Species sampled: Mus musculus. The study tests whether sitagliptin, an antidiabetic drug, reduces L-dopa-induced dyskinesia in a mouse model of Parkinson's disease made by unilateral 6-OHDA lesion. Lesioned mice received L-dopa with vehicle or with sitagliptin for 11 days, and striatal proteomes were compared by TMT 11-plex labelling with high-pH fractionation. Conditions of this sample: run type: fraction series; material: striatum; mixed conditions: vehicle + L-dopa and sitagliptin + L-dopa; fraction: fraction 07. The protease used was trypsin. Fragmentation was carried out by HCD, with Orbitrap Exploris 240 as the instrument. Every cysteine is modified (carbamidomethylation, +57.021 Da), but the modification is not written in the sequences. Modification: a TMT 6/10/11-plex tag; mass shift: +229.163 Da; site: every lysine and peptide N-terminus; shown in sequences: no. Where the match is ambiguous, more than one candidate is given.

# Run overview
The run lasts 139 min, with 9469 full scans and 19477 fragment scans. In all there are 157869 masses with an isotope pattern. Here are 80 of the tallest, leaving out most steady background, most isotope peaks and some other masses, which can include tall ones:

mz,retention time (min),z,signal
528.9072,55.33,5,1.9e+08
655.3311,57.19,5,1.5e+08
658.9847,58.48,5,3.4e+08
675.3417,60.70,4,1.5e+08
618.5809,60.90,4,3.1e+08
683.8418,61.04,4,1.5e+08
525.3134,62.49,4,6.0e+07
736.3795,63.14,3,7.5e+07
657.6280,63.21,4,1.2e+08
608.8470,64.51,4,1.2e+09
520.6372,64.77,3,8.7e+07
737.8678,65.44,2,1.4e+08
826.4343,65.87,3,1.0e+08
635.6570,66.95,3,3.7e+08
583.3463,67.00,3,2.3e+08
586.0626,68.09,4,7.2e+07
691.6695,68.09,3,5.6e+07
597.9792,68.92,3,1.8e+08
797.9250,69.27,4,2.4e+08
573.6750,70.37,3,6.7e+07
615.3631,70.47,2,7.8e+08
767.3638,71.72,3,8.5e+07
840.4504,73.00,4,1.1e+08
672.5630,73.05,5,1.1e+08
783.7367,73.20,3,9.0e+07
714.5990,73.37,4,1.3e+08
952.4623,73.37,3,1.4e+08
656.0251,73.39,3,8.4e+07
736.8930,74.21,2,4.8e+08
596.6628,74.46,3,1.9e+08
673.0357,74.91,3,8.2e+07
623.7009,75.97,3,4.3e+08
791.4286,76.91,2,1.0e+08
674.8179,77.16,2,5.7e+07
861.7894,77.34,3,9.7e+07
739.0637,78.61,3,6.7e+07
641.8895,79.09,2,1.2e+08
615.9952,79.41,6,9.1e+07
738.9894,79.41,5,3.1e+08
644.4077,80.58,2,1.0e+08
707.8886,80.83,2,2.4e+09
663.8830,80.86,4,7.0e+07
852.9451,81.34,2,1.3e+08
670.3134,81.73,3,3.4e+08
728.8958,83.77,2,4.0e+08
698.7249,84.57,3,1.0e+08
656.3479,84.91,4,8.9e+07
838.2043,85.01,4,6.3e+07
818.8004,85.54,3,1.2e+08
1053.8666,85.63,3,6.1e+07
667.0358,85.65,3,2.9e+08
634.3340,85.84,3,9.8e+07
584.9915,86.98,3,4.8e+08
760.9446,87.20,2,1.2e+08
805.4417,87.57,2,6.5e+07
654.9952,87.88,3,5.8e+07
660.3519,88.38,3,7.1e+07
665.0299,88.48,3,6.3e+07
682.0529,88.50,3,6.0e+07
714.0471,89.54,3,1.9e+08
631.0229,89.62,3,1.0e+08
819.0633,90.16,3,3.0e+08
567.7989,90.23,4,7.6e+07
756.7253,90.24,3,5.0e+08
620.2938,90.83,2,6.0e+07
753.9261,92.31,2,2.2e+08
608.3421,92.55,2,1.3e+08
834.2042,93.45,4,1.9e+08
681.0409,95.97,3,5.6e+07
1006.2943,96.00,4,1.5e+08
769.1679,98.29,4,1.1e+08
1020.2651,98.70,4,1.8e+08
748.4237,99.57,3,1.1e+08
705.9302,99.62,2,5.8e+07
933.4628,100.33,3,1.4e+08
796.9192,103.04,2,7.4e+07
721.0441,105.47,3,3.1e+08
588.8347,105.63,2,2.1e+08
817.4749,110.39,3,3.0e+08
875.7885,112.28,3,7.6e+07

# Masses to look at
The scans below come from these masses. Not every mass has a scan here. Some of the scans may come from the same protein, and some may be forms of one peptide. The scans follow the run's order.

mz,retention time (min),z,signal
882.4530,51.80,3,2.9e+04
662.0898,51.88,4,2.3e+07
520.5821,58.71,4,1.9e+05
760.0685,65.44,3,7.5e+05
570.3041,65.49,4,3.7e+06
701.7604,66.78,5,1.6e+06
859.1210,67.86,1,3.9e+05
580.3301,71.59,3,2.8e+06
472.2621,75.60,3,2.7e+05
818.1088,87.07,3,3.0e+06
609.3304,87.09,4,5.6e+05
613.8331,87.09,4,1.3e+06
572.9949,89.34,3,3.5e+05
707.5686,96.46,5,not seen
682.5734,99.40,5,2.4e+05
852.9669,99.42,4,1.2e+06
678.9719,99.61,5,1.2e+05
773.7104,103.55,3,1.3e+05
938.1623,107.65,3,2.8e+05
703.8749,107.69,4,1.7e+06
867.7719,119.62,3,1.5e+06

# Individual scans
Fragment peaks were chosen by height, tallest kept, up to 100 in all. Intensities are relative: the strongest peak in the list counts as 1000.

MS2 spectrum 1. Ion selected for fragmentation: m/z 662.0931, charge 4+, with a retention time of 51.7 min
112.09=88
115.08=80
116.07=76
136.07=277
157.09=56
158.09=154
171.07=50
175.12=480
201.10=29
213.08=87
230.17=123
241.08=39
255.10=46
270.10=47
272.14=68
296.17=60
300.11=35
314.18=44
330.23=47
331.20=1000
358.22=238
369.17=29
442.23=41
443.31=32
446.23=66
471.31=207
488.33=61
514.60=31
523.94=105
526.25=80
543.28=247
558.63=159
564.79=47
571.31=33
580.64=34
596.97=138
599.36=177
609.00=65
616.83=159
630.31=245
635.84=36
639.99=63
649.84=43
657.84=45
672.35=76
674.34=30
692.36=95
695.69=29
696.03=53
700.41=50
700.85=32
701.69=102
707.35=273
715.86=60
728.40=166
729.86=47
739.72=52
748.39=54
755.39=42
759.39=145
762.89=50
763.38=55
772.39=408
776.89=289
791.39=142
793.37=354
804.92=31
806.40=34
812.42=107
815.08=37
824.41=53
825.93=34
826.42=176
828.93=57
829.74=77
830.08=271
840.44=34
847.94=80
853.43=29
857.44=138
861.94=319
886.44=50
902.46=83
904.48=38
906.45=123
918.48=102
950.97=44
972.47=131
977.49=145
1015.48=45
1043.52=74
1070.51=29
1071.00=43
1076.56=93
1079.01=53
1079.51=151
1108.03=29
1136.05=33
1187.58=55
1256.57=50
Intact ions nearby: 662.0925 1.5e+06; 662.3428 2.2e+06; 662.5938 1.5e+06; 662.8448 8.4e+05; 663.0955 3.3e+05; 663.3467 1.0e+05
Shortlist:
1. QLQEEDRGIDRVAIYSPDGVR	firm
From: Calcium uniporter protein, mitochondrial (Mcu, Q3UMR5)
Peaks accounted for:
y1	175.12
y3	331.20
y4	446.23
y5	543.28
y5++	272.14
y6	630.31
y7	793.37
y8	906.45
y9	977.49
y10	1076.56
y11++	616.83
y12++	674.34
y14++	759.39
y15+++	558.63
y16+++	596.97
y17+++	639.99
y20+++	763.38
b1	358.22
b2	471.31
b3	599.36
b4	728.40
b5	857.44
b6	972.47
b7++	564.79
b9++	649.84
b10++	707.35
b11+++	523.94
b13+++	580.64
b16+++	701.69
b18+++	772.39
b19+++	791.39
b20+++	824.41
y1-NH3	158.09
y3-NH3	314.18
y5-NH3	526.25
y15-NH3++	828.93
y16-NH3++	886.44
y17-NH3++	950.97
y18-NH3++	1015.48
y19-H2O++	1079.01
y19-NH3++	1079.51
y20-NH3++	1136.05
b11-NH3++	776.89
b12-H2O++	825.93
b12-NH3++	826.42
b13-NH3++	861.94
b14-NH3++	918.48
b16-NH3++	1043.52
a1	330.23
a2	443.31
a4	700.41
precursor-NH3++++	657.84
internal-GV	157.09
internal-PD	213.08
internal-PDG	270.10
internal-SPD	300.11
internal-PDGV	369.17
internal-DRGI	442.23
Imm-R-NH3	112.09
Imm-Y	136.07
tag ion	230.17

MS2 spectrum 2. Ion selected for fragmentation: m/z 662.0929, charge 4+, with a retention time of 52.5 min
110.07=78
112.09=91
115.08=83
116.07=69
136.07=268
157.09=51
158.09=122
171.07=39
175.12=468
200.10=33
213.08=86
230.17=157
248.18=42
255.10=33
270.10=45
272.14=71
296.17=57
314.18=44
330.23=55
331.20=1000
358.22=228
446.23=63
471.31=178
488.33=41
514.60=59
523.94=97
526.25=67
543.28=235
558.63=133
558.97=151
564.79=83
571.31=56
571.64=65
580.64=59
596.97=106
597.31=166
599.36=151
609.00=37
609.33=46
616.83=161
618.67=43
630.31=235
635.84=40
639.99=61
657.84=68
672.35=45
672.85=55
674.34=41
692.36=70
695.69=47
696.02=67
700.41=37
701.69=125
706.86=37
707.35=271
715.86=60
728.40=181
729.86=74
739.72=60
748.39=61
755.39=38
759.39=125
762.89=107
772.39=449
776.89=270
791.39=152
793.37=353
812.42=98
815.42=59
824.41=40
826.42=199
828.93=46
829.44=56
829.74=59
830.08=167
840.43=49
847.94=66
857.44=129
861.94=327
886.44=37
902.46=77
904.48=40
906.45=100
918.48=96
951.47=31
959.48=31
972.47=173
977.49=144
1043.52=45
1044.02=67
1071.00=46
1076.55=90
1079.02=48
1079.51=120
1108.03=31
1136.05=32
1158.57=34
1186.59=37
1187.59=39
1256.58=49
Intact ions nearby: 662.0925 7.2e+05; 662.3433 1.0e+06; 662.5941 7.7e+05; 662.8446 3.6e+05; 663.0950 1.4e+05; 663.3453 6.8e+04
The same precursor as scan 1. Recurring here: that scan's y9, y10, y11++, y12++, y14++, y15+++, y16+++ and y17+++.
Shortlist:
1. QLQEEDRGIDRVAIYSPDGVR	firm
From: Calcium uniporter protein, mitochondrial (Mcu, Q3UMR5)
Peaks accounted for:
y1	175.12
y3	331.20
y4	446.23
y5	543.28
y5++	272.14
y6	630.31
y7	793.37
y8	906.45
y9	977.49
y10	1076.55
y11++	616.83
y12++	674.34
y14++	759.39
y15+++	558.63
y16+++	596.97
y17++	959.48
y17+++	639.99
b1	358.22
b2	471.31
b3	599.36
b4	728.40
b5	857.44
b6	972.47
b7++	564.79
b10++	707.35
b11+++	523.94
b13+++	580.64
b16+++	701.69
b18+++	772.39
b19++	1186.59
b19+++	791.39
y1-NH3	158.09
y3-NH3	314.18
y5-NH3	526.25
y15-NH3++	828.93
y16-NH3++	886.44
y19-H2O++	1079.02
y19-NH3++	1079.51
y20-NH3++	1136.05
b11-NH3++	776.89
b12-NH3++	826.42
b13-NH3++	861.94
b14-NH3++	918.48
b16-NH3++	1043.52
a1	330.23
a4	700.41
precursor-NH3++++	657.84
internal-GV	157.09
internal-PD	213.08
internal-PDG	270.10
Imm-R-NH3	112.09
Imm-Y	136.07
tag ion	230.17
y15+++ isotope	558.97
y16+++ isotope	597.31
y15-NH3++ isotope	829.44
b16-NH3++ isotope	1044.02

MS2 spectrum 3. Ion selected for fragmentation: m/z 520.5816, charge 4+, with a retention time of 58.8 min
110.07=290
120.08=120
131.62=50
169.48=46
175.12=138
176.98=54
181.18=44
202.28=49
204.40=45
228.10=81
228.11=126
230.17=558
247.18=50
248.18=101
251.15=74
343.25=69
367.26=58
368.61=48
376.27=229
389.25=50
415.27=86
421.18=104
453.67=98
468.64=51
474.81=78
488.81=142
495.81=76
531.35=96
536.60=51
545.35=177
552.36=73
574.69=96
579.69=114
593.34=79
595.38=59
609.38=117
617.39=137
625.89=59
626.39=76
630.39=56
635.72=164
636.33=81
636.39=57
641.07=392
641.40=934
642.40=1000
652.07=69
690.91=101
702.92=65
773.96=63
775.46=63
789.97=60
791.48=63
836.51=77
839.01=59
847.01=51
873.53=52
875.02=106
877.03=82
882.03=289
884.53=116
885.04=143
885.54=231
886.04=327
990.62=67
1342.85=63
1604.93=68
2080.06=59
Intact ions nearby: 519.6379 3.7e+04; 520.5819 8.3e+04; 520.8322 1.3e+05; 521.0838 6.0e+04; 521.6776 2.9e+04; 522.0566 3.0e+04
Shortlist:
1. IKEFLQEKK	firm
From: CST complex subunit STN1 (Stn1, Q8K2X3)
Peaks accounted for:
y1	376.27
y2++	367.26
y4	990.62
y4++	495.81
y5++	552.36
y6++	625.89
y8+++	579.69
b1	343.25
b3++	415.27
b4++	488.81
b5++	545.35
b6++	609.38
Imm-F	120.08
tag ion	230.17
y6++ isotope	626.39

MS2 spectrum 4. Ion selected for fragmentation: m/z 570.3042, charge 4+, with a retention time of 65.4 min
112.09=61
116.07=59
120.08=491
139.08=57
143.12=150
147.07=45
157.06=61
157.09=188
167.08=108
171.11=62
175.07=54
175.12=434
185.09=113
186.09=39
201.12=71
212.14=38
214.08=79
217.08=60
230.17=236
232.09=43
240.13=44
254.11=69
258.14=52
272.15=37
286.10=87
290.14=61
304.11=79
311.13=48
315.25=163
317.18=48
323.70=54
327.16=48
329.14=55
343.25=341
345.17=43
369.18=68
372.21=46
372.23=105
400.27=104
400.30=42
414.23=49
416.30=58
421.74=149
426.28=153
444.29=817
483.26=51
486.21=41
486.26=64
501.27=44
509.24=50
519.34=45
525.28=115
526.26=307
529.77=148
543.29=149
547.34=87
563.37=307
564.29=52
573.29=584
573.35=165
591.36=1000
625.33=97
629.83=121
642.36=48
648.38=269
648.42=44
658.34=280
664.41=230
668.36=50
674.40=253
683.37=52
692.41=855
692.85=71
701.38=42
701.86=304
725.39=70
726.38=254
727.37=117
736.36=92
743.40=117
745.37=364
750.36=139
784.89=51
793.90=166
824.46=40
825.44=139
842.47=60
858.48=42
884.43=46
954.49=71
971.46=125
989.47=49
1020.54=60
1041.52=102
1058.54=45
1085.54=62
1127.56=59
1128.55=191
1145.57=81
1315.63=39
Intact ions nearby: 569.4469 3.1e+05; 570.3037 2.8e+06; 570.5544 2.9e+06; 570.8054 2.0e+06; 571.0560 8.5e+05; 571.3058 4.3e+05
Shortlist:
1. ITFTPSSGISSEVTVPRDR	firm
From: Tenascin-R (Tnr, Q8BYI9)
Peaks accounted for:
y1	175.12
y2	290.14
y4	543.29
y4++	272.15
y5	642.36
y6	743.40
y6++	372.21
y7	842.47
y7++	421.74
y8++	486.26
y9	1058.54
y9++	529.77
y10	1145.57
y10++	573.29
y11++	629.83
y12++	658.34
y13++	701.86
y14++	745.37
y15++	793.90
b1	343.25
b2	444.29
b3	591.36
b4	692.41
b8	1020.54
y4-H2O	525.28
y4-NH3	526.26
y5-NH3	625.33
y6-H2O	725.39
y6-NH3	726.38
y7-H2O	824.46
y7-NH3	825.44
y8-NH3	954.49
y9-NH3	1041.52
y10-H2O	1127.56
y10-NH3	1128.55
y10-H2O++	564.29
y13-H2O++	692.85
y14-H2O++	736.36
y15-H2O++	784.89
b2-H2O	426.28
b3-H2O	573.35
b4-H2O	674.40
b6-H2O	858.48
a1	315.25
a2	416.30
a3	563.37
a4	664.41
internal-GI-CO	143.12
internal-SS-CO	147.07
internal-SS-H2O	157.06
internal-PS-CO	157.09
internal-PS-H2O	167.08
internal-GI	171.11
internal-SS	175.07
internal-PS	185.09
internal-IS	201.12
internal-SSG-H2O	214.08
internal-SE	217.08
internal-SSG	232.09
internal-SGI-H2O	240.13
internal-SGI	258.14
internal-SSE-H2O	286.10
internal-SSE	304.11
internal-PSSG	329.14
internal-SSGI	345.17
internal-PRD	369.18
Imm-R-NH3	112.09
Imm-F	120.08
tag ion	230.17

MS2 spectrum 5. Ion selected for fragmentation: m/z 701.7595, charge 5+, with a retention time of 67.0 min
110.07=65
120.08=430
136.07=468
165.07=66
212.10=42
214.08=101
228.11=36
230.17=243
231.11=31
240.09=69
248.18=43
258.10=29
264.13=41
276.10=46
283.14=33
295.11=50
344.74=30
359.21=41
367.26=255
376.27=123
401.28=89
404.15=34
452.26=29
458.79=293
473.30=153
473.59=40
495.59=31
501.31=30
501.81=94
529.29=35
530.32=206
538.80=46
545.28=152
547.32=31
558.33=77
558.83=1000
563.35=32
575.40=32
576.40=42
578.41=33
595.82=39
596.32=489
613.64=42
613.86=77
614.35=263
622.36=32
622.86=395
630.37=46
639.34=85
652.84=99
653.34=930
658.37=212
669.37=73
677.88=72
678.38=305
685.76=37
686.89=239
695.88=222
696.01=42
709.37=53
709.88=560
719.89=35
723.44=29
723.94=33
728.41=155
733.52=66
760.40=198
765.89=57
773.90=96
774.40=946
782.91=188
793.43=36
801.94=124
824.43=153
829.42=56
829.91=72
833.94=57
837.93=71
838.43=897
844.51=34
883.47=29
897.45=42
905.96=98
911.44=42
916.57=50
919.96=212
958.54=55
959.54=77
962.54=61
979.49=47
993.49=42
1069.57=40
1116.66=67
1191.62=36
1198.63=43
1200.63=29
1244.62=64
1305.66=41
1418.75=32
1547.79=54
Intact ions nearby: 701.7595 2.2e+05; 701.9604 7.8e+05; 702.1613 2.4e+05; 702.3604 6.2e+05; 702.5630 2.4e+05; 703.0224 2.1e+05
Shortlist:
1. TKIDCDNLEQYFM[+15.9949]QQGGGPDKK	firm
From: ATP-dependent RNA helicase DDX1 (Ddx1, Q91VR5)
Peaks accounted for:
y1	376.27
y2	733.52
y2++	367.26
y4++	473.30
y5++	501.81
y6++	530.32
y7	1116.66
y7++	558.83
y8++	622.86
y9++	686.89
y10++	760.40
y11++	833.94
y13++	979.49
b2++	344.74
b3++	401.28
b4	916.57
b4++	458.79
b5++	538.80
b6	1191.62
b6++	596.32
b7	1305.66
b7++	653.34
b8	1418.75
b8++	709.88
b9	1547.79
b9++	774.40
b10++	838.43
b11++	919.96
b12++	993.49
y8-H2O++	613.86
y8-NH3++	614.35
y9-H2O++	677.88
y9-NH3++	678.38
y10-CH4SO++	728.41
y11-CH4SO++	801.94
b9-NH3++	765.89
b10-H2O++	829.42
b10-NH3++	829.91
b11-NH3++	911.44
internal-GGP	212.10
internal-EQ-H2O	240.09
internal-EQ	258.10
internal-M[+15.9949]Q	276.10
internal-FM[+15.9949]	295.11
internal-M[+15.9949]QQ	404.15
Imm-F	120.08
Imm-Y	136.07
tag ion	230.17

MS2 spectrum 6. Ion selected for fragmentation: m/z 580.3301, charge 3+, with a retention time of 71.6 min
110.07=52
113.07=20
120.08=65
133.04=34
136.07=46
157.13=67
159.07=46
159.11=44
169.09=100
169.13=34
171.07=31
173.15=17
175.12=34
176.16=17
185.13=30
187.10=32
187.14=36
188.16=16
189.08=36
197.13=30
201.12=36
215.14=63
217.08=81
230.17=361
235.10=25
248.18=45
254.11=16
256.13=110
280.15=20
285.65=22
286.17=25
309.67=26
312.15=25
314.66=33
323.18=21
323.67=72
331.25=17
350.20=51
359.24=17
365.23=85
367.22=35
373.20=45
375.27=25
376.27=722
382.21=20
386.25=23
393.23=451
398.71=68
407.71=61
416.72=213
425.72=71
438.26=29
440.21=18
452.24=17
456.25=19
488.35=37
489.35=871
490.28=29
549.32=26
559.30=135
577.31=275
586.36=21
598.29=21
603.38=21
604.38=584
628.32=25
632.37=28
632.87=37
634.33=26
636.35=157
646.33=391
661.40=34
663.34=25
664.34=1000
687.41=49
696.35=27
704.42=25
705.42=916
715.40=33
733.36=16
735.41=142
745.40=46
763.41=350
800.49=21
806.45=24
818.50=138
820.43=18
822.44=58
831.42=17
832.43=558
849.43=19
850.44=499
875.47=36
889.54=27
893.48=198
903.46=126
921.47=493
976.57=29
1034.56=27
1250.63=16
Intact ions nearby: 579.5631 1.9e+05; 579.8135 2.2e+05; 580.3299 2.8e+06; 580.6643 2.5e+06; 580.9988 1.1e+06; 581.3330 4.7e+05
Shortlist:
1. YPSSVSAITDIK	firm
From: Armadillo repeat-containing protein 8 (Armc8, Q9DBR3)
Peaks accounted for:
y1	376.27
y2	489.35
y3	604.38
y4	705.42
y5	818.50
y6	889.54
y7	976.57
b1	393.23
b2	490.28
b3	577.31
b4	664.34
b5	763.41
b6	850.44
b7	921.47
b8	1034.56
b10	1250.63
y1-NH3	359.24
y3-H2O	586.36
y4-H2O	687.41
y5-H2O	800.49
b3-H2O	559.30
b4-H2O	646.33
b5-H2O	745.40
b6-H2O	832.43
b7-H2O	903.46
a1	365.23
a3	549.32
a4	636.35
a5	735.41
a6	822.44
a7	893.48
internal-AI-CO	157.13
internal-SA	159.07
internal-SV-CO	159.11
internal-SV-H2O	169.09
internal-AI	185.13
internal-SV	187.10
internal-IT-CO	187.14
internal-TD-CO	189.08
internal-IT-H2O	197.13
internal-IT	215.14
internal-TD	217.08
internal-AIT	286.17
internal-SAIT	373.20
Imm-Y	136.07
tag ion	230.17

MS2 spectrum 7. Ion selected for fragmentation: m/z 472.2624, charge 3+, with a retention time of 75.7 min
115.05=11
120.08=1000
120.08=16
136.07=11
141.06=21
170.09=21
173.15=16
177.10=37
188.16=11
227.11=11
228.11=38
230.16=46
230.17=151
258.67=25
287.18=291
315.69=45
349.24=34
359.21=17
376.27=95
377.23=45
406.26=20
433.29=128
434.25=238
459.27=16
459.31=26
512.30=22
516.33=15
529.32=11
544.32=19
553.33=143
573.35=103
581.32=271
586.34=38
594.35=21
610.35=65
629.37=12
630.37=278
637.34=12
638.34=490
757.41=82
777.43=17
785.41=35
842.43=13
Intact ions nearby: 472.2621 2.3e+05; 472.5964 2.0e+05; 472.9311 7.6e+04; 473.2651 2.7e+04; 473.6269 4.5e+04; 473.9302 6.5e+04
Shortlist:
1. FGFGFGGT[-18.0106]GK	good
From: ATP-dependent RNA helicase DDX1 (Ddx1, Q91VR5)
Peaks accounted for:
y1	376.27
y2	433.29
y3	516.33
y3++	258.67
y4	573.35
y4++	287.18
y5	630.37
y5++	315.69
y6	777.43
b1	377.23
b2	434.25
b3	581.32
b4	638.34
b5	785.41
b6	842.43
a1	349.24
a2	406.26
a3	553.33
a4	610.35
a5	757.41
internal-GG	115.05
internal-GT[-18.0106]	141.06
Imm-F	120.08
tag ion	230.17

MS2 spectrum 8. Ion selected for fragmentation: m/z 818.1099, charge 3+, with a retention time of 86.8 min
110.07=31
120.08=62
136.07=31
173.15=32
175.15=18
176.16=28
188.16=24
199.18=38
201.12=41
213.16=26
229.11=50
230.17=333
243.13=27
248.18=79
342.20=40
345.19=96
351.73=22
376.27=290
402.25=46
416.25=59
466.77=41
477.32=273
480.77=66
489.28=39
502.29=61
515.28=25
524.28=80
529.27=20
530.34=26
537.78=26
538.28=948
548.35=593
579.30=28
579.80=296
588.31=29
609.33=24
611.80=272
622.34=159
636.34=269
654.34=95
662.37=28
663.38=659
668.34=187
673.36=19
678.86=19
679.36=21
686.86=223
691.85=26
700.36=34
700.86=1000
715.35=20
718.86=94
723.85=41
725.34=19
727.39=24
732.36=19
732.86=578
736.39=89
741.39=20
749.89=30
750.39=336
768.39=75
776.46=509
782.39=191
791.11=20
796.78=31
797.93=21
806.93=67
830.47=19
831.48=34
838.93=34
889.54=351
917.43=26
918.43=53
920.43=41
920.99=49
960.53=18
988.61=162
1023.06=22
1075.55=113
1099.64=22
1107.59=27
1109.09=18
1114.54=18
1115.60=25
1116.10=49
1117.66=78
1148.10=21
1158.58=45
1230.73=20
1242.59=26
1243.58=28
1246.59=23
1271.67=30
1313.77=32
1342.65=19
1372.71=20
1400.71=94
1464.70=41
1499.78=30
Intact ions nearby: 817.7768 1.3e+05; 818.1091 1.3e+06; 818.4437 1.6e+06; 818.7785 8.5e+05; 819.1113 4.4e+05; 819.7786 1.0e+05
Shortlist:
1. DKEEDM[+15.9949]LEVLLDATK	firm
From: Tenascin-R (Tnr, Q8BYI9)
Peaks accounted for:
y1	376.27
y2	477.32
y3	548.35
y4	663.38
y5	776.46
y6	889.54
y7	988.61
y8	1117.66
y9	1230.73
b1	345.19
b2++	351.73
b3	831.48
b3++	416.25
b4	960.53
b4++	480.77
b5	1075.55
b5++	538.28
b6++	611.80
b7++	668.34
b8	1464.70
b8++	732.86
b9++	782.39
b10++	838.93
y3-H2O	530.34
y8-H2O	1099.64
y10-CH4SO	1313.77
b5-H2O++	529.27
b6-CH4SO	1158.58
b7-CH4SO	1271.67
b8-CH4SO	1400.71
b8-H2O++	723.85
b9-CH4SO	1499.78
precursor-CH4SO+++	796.78
internal-EV-CO	201.12
internal-VL	213.16
internal-EV	229.11
internal-LE	243.13
internal-LEV	342.20
tag ion	230.17

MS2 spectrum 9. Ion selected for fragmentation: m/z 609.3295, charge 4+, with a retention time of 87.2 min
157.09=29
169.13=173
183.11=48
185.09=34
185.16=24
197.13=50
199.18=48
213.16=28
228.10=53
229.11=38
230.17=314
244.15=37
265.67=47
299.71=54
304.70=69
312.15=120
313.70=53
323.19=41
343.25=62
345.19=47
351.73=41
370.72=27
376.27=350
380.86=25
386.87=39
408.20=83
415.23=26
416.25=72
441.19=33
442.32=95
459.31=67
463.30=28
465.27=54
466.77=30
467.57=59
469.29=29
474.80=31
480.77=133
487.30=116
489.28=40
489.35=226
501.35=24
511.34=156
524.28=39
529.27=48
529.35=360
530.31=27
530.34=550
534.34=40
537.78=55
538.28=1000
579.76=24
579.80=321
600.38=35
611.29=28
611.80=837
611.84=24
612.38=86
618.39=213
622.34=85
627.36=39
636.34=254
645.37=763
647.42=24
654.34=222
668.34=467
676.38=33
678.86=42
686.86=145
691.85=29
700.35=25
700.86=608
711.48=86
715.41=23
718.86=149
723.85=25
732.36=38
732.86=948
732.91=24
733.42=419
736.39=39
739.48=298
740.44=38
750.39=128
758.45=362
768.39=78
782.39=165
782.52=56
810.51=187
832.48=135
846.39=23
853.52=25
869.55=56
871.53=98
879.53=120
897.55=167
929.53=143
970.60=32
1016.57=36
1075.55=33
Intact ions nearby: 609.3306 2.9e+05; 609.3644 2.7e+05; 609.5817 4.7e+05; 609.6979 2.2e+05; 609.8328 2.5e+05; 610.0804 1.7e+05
Against scan 8, the neutral mass is about 18.02 Da lighter. Shared peaks include that scan's b4++, b5, b5++, b6++, b7++, b8++, b9++ and y1. Shifted by that mass: scan 8's y2 to 459.31, y3 to 530.34, y4 to 645.37, y5 to 758.45, y6 to 871.53.
Shortlist:
1. DKEEDM[+15.9949]LEVLLDAT[-18.0106]K	good
From: Tenascin-R (Tnr, Q8BYI9)
Peaks accounted for:
y1	376.27
y2	459.31
y3	530.34
y3++	265.67
y4	645.37
y4++	323.19
y5	758.45
y6	871.53
y7	970.60
b1	345.19
b2++	351.73
b3++	416.25
b4++	480.77
b5	1075.55
b5++	538.28
b6++	611.80
b7++	668.34
b8++	732.86
b9++	782.39
y4-H2O	627.36
y5-H2O	740.44
y5-H2O++	370.72
y6-H2O	853.52
b5-H2O++	529.27
b8-H2O++	723.85
internal-VL-CO	185.16
internal-VL	213.16
internal-EV	229.11
internal-KE-H2O	469.29
internal-KE	487.30
tag ion	230.17

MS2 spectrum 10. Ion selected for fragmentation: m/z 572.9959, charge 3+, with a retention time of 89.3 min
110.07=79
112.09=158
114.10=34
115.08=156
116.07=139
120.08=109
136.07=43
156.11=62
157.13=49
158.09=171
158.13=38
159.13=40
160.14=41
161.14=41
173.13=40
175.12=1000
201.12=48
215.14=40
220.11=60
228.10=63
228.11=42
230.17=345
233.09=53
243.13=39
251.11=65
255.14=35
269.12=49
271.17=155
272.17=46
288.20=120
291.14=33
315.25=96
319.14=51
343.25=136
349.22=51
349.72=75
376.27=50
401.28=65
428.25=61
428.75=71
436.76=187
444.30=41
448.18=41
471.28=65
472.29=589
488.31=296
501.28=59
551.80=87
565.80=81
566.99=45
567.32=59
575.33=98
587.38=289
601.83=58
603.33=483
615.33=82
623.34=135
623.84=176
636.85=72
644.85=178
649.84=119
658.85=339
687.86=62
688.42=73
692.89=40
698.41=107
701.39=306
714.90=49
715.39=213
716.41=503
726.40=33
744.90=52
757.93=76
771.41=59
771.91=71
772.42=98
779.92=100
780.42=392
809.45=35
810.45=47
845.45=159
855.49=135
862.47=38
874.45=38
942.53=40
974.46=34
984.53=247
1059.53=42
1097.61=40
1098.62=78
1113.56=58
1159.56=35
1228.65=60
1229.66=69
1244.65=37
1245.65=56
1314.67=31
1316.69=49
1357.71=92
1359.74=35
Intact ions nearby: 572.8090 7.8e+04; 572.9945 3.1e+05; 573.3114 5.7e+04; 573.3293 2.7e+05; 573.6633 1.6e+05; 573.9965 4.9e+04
Shortlist:
1. IEMLEREVSLLR	firm
From: Tenascin-R (Tnr, Q8BYI9)
Peaks accounted for:
y1	175.12
y2	288.20
y3	401.28
y4	488.31
y5	587.38
y7++	436.76
y10++	623.34
y11++	687.86
b1	343.25
b2	472.29
b3	603.33
b4	716.41
b5	845.45
b6++	501.28
b7++	565.80
b8	1229.66
b8++	615.33
b9	1316.69
b9++	658.85
b10++	715.39
y1-NH3	158.09
y2-NH3	271.17
y4-NH3	471.28
y7-NH3	855.49
y7-NH3++	428.25
y9-NH3	1097.61
y10-NH3	1228.65
b4-H2O	698.41
b6-NH3	984.53
b7-NH3	1113.56
b9-H2O++	649.84
a1	315.25
a2	444.30
a3	575.33
a4	688.42
precursor-H2O+++	566.99
internal-SL-CO	173.13
internal-SL	201.12
internal-LE-CO	215.14
internal-LE	243.13
Imm-R-NH3	112.09
tag ion	230.17
precursor-H2O+++ isotope	567.32
y10++ isotope	623.84

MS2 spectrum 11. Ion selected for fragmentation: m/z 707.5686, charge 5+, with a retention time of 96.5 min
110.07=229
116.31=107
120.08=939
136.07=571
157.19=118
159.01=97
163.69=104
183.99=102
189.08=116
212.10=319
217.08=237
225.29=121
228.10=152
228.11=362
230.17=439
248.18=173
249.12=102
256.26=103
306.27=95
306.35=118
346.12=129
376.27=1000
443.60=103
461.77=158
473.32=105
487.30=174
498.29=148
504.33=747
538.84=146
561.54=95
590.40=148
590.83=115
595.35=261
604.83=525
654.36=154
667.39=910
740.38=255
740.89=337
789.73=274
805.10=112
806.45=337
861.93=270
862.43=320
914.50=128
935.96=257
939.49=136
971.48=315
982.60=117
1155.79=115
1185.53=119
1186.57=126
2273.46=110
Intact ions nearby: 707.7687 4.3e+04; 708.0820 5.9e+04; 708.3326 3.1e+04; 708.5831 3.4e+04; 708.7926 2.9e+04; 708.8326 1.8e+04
Shortlist: no peptide assigned

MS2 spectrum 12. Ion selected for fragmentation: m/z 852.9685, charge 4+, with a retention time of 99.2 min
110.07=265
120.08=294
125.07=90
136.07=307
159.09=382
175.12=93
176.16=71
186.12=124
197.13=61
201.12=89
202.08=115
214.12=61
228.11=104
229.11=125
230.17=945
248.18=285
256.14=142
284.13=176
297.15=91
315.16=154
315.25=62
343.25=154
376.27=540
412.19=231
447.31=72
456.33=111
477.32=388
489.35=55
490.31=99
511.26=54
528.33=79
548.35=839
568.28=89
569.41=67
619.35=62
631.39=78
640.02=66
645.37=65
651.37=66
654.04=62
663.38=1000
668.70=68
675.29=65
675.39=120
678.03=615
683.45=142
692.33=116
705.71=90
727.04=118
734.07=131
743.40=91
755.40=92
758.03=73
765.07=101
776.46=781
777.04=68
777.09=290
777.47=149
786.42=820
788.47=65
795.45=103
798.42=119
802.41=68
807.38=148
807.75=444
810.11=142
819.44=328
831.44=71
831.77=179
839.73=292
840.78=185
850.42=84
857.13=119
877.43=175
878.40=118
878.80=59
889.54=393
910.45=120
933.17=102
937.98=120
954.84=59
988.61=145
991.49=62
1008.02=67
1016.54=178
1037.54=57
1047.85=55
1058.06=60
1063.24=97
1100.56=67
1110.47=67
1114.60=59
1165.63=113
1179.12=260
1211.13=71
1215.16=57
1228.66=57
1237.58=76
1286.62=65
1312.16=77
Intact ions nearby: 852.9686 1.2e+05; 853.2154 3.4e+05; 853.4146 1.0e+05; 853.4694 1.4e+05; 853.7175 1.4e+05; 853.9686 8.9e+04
Relative to scan 8, the neutral mass is about 956.54 Da heavier. Shared peaks include that scan's y1, y2, y3, y4, y5, y6 and y7. Shifted by that mass, divided by the ion's charge: that scan's b5++ to 1016.54 (b13++ here), b8++ to 1211.13 (b16++ here).
Shortlist:
1. LILNYSPRDKEEDM[+15.9949]LEVLLDATK	firm
From: Tenascin-R (Tnr, Q8BYI9)
Peaks accounted for:
y1	376.27
y2	477.32
y3	548.35
y4	663.38
y5	776.46
y6	889.54
y7	988.61
b1	343.25
b2	456.33
b3	569.41
b4	683.45
b9++	651.37
b13++	1016.54
b13+++	678.03
b14+++	727.04
b16++	1211.13
b16+++	807.75
b17+++	840.78
y4-H2O	645.37
y12-H2O++	802.41
b13-NH3++	1008.02
a1	315.25
Imm-Y	136.07
tag ion	230.17

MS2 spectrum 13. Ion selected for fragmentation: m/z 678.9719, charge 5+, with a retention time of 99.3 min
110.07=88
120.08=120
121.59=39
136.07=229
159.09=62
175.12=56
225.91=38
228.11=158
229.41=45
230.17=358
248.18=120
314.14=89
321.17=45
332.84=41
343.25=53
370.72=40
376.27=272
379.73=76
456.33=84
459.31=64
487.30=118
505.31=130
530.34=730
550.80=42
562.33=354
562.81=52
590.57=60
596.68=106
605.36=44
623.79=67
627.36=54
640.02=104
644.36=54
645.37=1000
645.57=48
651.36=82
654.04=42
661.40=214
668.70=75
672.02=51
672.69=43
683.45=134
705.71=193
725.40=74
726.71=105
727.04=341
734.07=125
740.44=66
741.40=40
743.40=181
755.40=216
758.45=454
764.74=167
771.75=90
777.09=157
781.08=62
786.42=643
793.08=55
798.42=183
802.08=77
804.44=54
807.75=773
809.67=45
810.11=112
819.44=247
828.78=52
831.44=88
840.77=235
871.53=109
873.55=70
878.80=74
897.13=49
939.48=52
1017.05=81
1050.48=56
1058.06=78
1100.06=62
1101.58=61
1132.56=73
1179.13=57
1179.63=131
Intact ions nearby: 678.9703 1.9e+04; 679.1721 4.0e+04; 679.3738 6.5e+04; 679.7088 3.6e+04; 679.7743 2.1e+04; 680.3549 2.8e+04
Compared with scan 12, this peptide measures about 18.02 Da lighter. The peaks in common include scan 12's b1, b2, b4, b9++, b14+++, b16+++, b17+++ and y1. Shifted by that mass: scan 12's y2 to 459.31, y3 to 530.34, y4 to 645.37, y5 to 758.45, y6 to 871.53.
Shortlist:
1. LILNYSPRDKEEDM[+15.9949]LEVLLDAT[-18.0106]K	good
From: Tenascin-R (Tnr, Q8BYI9)
Peaks accounted for:
y1	376.27
y2	459.31
y3	530.34
y4	645.37
y5	758.45
y5++	379.73
y6	871.53
b1	343.25
b2	456.33
b4	683.45
b9++	651.36
b11+++	596.68
b14+++	727.04
b15+++	764.74
b16+++	807.75
b17+++	840.77
y4-H2O	627.36
y5-H2O	740.44
y5-H2O++	370.72
internal-KE	487.30
Imm-Y	136.07
tag ion	230.17

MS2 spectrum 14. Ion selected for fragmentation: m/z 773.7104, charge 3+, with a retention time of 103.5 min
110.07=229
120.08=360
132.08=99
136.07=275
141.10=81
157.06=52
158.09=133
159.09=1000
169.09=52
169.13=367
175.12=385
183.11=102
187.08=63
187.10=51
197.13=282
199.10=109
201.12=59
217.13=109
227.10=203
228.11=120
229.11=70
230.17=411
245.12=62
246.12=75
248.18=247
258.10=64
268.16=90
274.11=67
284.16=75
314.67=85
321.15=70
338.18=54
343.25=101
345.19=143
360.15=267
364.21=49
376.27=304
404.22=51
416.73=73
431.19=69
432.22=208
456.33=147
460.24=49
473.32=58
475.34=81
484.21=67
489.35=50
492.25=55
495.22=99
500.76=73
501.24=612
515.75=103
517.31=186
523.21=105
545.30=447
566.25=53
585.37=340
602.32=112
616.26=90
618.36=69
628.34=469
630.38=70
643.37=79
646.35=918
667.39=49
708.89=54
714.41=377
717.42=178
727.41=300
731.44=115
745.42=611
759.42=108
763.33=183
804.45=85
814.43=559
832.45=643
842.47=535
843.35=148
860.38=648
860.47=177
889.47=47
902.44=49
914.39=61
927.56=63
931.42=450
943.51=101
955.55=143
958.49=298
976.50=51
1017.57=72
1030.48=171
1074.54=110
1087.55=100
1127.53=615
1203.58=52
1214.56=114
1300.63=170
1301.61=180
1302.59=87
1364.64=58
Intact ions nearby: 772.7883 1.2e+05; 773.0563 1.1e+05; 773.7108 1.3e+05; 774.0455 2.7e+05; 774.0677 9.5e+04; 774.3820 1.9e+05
Shortlist:
1. DSLTVSWSSPVAPFDYYR	firm
From: Tenascin-R (Tnr, Q8BYI9)
Peaks accounted for:
y1	175.12
y2	338.18
y3	501.24
y4	616.26
y5	763.33
y6	860.38
y7	931.42
y8	1030.48
y9	1127.53
y10	1214.56
b1	345.19
b2	432.22
b3	545.30
b4	646.35
b5	745.42
b6	832.45
y1-NH3	158.09
y2-NH3	321.15
y3-NH3	484.21
y6-NH3	843.35
y7-NH3	914.39
b4-H2O	628.34
b5-H2O	727.41
b6-H2O	814.43
b8-H2O	1087.55
a3	517.31
a4	618.36
a5	717.42
a6	804.45
internal-AP-CO	141.10
internal-AP	169.09
internal-PV-CO	169.13
internal-SL-H2O	183.11
internal-VS	187.10
internal-PV	197.13
internal-SL	201.12
internal-PF-CO	217.13
internal-PF	245.12
internal-SW-CO	246.12
internal-PVA	268.16
internal-SW	274.11
internal-SPV	284.16
internal-PFD	360.15
internal-APFD	431.19
internal-PFDY	523.21
Imm-F	120.08
Imm-Y	136.07
Imm-W	159.09
tag ion	230.17

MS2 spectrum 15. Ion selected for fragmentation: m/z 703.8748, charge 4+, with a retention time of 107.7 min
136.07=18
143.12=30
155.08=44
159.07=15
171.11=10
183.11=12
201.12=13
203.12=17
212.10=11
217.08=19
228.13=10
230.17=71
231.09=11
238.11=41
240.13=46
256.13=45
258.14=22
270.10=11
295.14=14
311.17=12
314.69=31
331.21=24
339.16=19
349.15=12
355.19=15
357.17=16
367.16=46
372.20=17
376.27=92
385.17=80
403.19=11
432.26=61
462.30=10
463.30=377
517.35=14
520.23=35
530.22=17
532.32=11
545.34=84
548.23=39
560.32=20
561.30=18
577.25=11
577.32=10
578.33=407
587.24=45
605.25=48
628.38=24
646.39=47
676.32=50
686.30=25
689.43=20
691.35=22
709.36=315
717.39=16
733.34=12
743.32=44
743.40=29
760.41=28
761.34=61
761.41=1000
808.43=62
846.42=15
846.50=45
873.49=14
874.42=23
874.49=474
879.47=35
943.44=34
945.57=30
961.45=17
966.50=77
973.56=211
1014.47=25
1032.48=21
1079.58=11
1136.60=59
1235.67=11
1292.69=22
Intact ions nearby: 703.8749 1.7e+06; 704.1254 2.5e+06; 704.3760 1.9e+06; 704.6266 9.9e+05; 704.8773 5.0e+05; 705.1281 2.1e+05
Shortlist:
1. TTLTDLVPGTEYGVGISAVMN[+0.9840]SK	firm
From: Tenascin-R (Tnr, Q8BYI9)
Peaks accounted for:
y1	376.27
y2	463.30
y3	578.33
y4	709.36
y4++	355.19
y5	808.43
y6	879.47
y7	966.50
y8	1079.58
y9	1136.60
y10	1235.67
y11	1292.69
b1	331.21
b2	432.26
b3	545.34
b4	646.39
b5	761.41
b6	874.49
b7	973.56
y3-H2O	560.32
y3-NH3	561.30
y4-H2O	691.35
b4-H2O	628.38
b5-H2O	743.40
a3	517.35
a6	846.50
a7	945.57
internal-GI-CO	143.12
internal-PG	155.08
internal-GT	159.07
internal-GI	171.11
internal-IS-H2O	183.11
internal-IS	201.12
internal-TD	217.08
internal-TE	231.09
internal-PGT-H2O	238.11
internal-GIS-H2O	240.13
internal-PGT	256.13
internal-GIS	258.14
internal-PGTE	385.17
internal-PGTEY	548.23
internal-PGTEYG	605.25
Imm-Y	136.07
tag ion	230.17

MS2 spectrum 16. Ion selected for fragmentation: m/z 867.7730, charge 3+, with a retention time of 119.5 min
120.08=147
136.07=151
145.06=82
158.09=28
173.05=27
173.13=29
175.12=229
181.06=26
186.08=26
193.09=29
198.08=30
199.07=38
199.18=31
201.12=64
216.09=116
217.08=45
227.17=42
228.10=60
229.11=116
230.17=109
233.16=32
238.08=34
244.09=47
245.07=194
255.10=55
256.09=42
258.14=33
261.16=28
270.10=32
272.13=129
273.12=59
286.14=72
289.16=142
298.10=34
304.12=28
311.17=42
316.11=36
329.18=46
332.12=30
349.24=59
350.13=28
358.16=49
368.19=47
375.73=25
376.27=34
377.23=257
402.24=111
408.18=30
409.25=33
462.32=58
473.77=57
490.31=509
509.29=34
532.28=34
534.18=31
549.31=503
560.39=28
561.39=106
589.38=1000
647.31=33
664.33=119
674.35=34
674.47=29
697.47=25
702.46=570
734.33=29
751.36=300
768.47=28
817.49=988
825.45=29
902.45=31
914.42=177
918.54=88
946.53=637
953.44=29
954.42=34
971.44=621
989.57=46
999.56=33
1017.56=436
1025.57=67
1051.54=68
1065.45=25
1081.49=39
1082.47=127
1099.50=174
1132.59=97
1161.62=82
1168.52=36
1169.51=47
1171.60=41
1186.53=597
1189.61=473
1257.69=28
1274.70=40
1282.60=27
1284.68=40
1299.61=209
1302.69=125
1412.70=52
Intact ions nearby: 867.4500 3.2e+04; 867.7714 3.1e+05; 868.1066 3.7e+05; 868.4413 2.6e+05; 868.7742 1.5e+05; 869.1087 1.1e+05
Shortlist:
1. FLVLDEADGLLSQGYSDFINR	firm
From: ATP-dependent RNA helicase DDX1 (Ddx1, Q91VR5)
Peaks accounted for:
y1	175.12
y2	289.16
y3	402.24
y4	549.31
y5	664.33
y6	751.36
y7	914.42
y8	971.44
y9	1099.50
y10	1186.53
y11	1299.61
y12	1412.70
b1	377.23
b2	490.31
b3	589.38
b4	702.46
b5	817.49
b6	946.53
b7	1017.56
b8	1132.59
b9	1189.61
b10	1302.69
y1-NH3	158.09
y2-NH3	272.13
y4-NH3	532.28
y5-NH3	647.31
y6-NH3	734.33
y8-H2O	953.44
y8-NH3	954.42
y9-H2O	1081.49
y9-NH3	1082.47
y10-H2O	1168.52
y10-NH3	1169.51
b7-H2O	999.56
b9-H2O	1171.60
b10-H2O	1284.68
a1	349.24
a2	462.32
a3	561.39
a4	674.47
a6	918.54
a7	989.57
a9	1161.62
a10	1274.70
internal-DG-CO	145.06
internal-DG	173.05
internal-LS-CO	173.13
internal-QG	186.08
internal-SQ-H2O	198.08
internal-LL-CO	199.18
internal-LS	201.12
internal-SQ	216.09
internal-DE-CO	217.08
internal-LL	227.17
internal-LD	229.11
internal-FI-CO	233.16
internal-ADG	244.09
internal-DE	245.07
internal-SQG-H2O	255.10
internal-FI	261.16
internal-SQG	273.12
internal-DGL	286.14
internal-DEA-H2O	298.10
internal-LSQ-H2O	311.17
internal-DEA	316.11
internal-LSQ	329.18
internal-SDF-H2O	332.12
internal-SDF	350.13
internal-LDE	358.16
Imm-F	120.08
Imm-Y	136.07
tag ion	230.17

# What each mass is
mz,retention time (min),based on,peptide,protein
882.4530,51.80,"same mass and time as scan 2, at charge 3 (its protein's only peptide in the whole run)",QLQEEDRGIDRVAIYSPDGVR,Mcu (rests on one peptide)
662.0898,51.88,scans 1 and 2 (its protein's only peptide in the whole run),QLQEEDRGIDRVAIYSPDGVR,Mcu (rests on one peptide)
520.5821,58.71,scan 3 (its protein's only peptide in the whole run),IKEFLQEKK,Stn1 (rests on one peptide)
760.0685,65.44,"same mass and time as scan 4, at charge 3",ITFTPSSGISSEVTVPRDR,Tnr
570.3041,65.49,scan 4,ITFTPSSGISSEVTVPRDR,Tnr
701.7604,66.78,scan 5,TKIDCDNLEQYFM[+15.9949]QQGGGPDKK,Ddx1
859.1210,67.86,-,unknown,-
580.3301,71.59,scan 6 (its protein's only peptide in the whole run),YPSSVSAITDIK,Armc8 (rests on one peptide)
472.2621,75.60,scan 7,FGFGFGGT[-18.0106]GK,Ddx1
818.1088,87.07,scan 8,DKEEDM[+15.9949]LEVLLDATK,Tnr
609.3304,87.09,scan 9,DKEEDM[+15.9949]LEVLLDAT[-18.0106]K,Tnr
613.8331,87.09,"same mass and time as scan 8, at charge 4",DKEEDM[+15.9949]LEVLLDATK,Tnr
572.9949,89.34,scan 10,IEMLEREVSLLR,Tnr
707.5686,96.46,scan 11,unknown,-
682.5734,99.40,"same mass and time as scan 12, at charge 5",LILNYSPRDKEEDM[+15.9949]LEVLLDATK,Tnr
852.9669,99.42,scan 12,LILNYSPRDKEEDM[+15.9949]LEVLLDATK,Tnr
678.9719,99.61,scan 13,LILNYSPRDKEEDM[+15.9949]LEVLLDAT[-18.0106]K,Tnr
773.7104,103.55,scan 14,DSLTVSWSSPVAPFDYYR,Tnr
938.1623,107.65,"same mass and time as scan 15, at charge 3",TTLTDLVPGTEYGVGISAVMN[+0.9840]SK,Tnr
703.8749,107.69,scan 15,TTLTDLVPGTEYGVGISAVMN[+0.9840]SK,Tnr
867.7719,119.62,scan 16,FLVLDEADGLLSQGYSDFINR,Ddx1

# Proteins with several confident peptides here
- Scans 4, 8, 9, 10, 12, 13, 14 and 15: 6 peptides of Tenascin-R (Tnr, Q8BYI9). These scans cover residues 141-152, 651-673, 718-736, 804-826 and 878-895 of its 1358 residues.
- Scans 5, 7 and 16: 3 peptides of ATP-dependent RNA helicase DDX1 (Ddx1, Q91VR5). These scans cover residues 163-172, 366-386 and 515-536 of its 740 residues.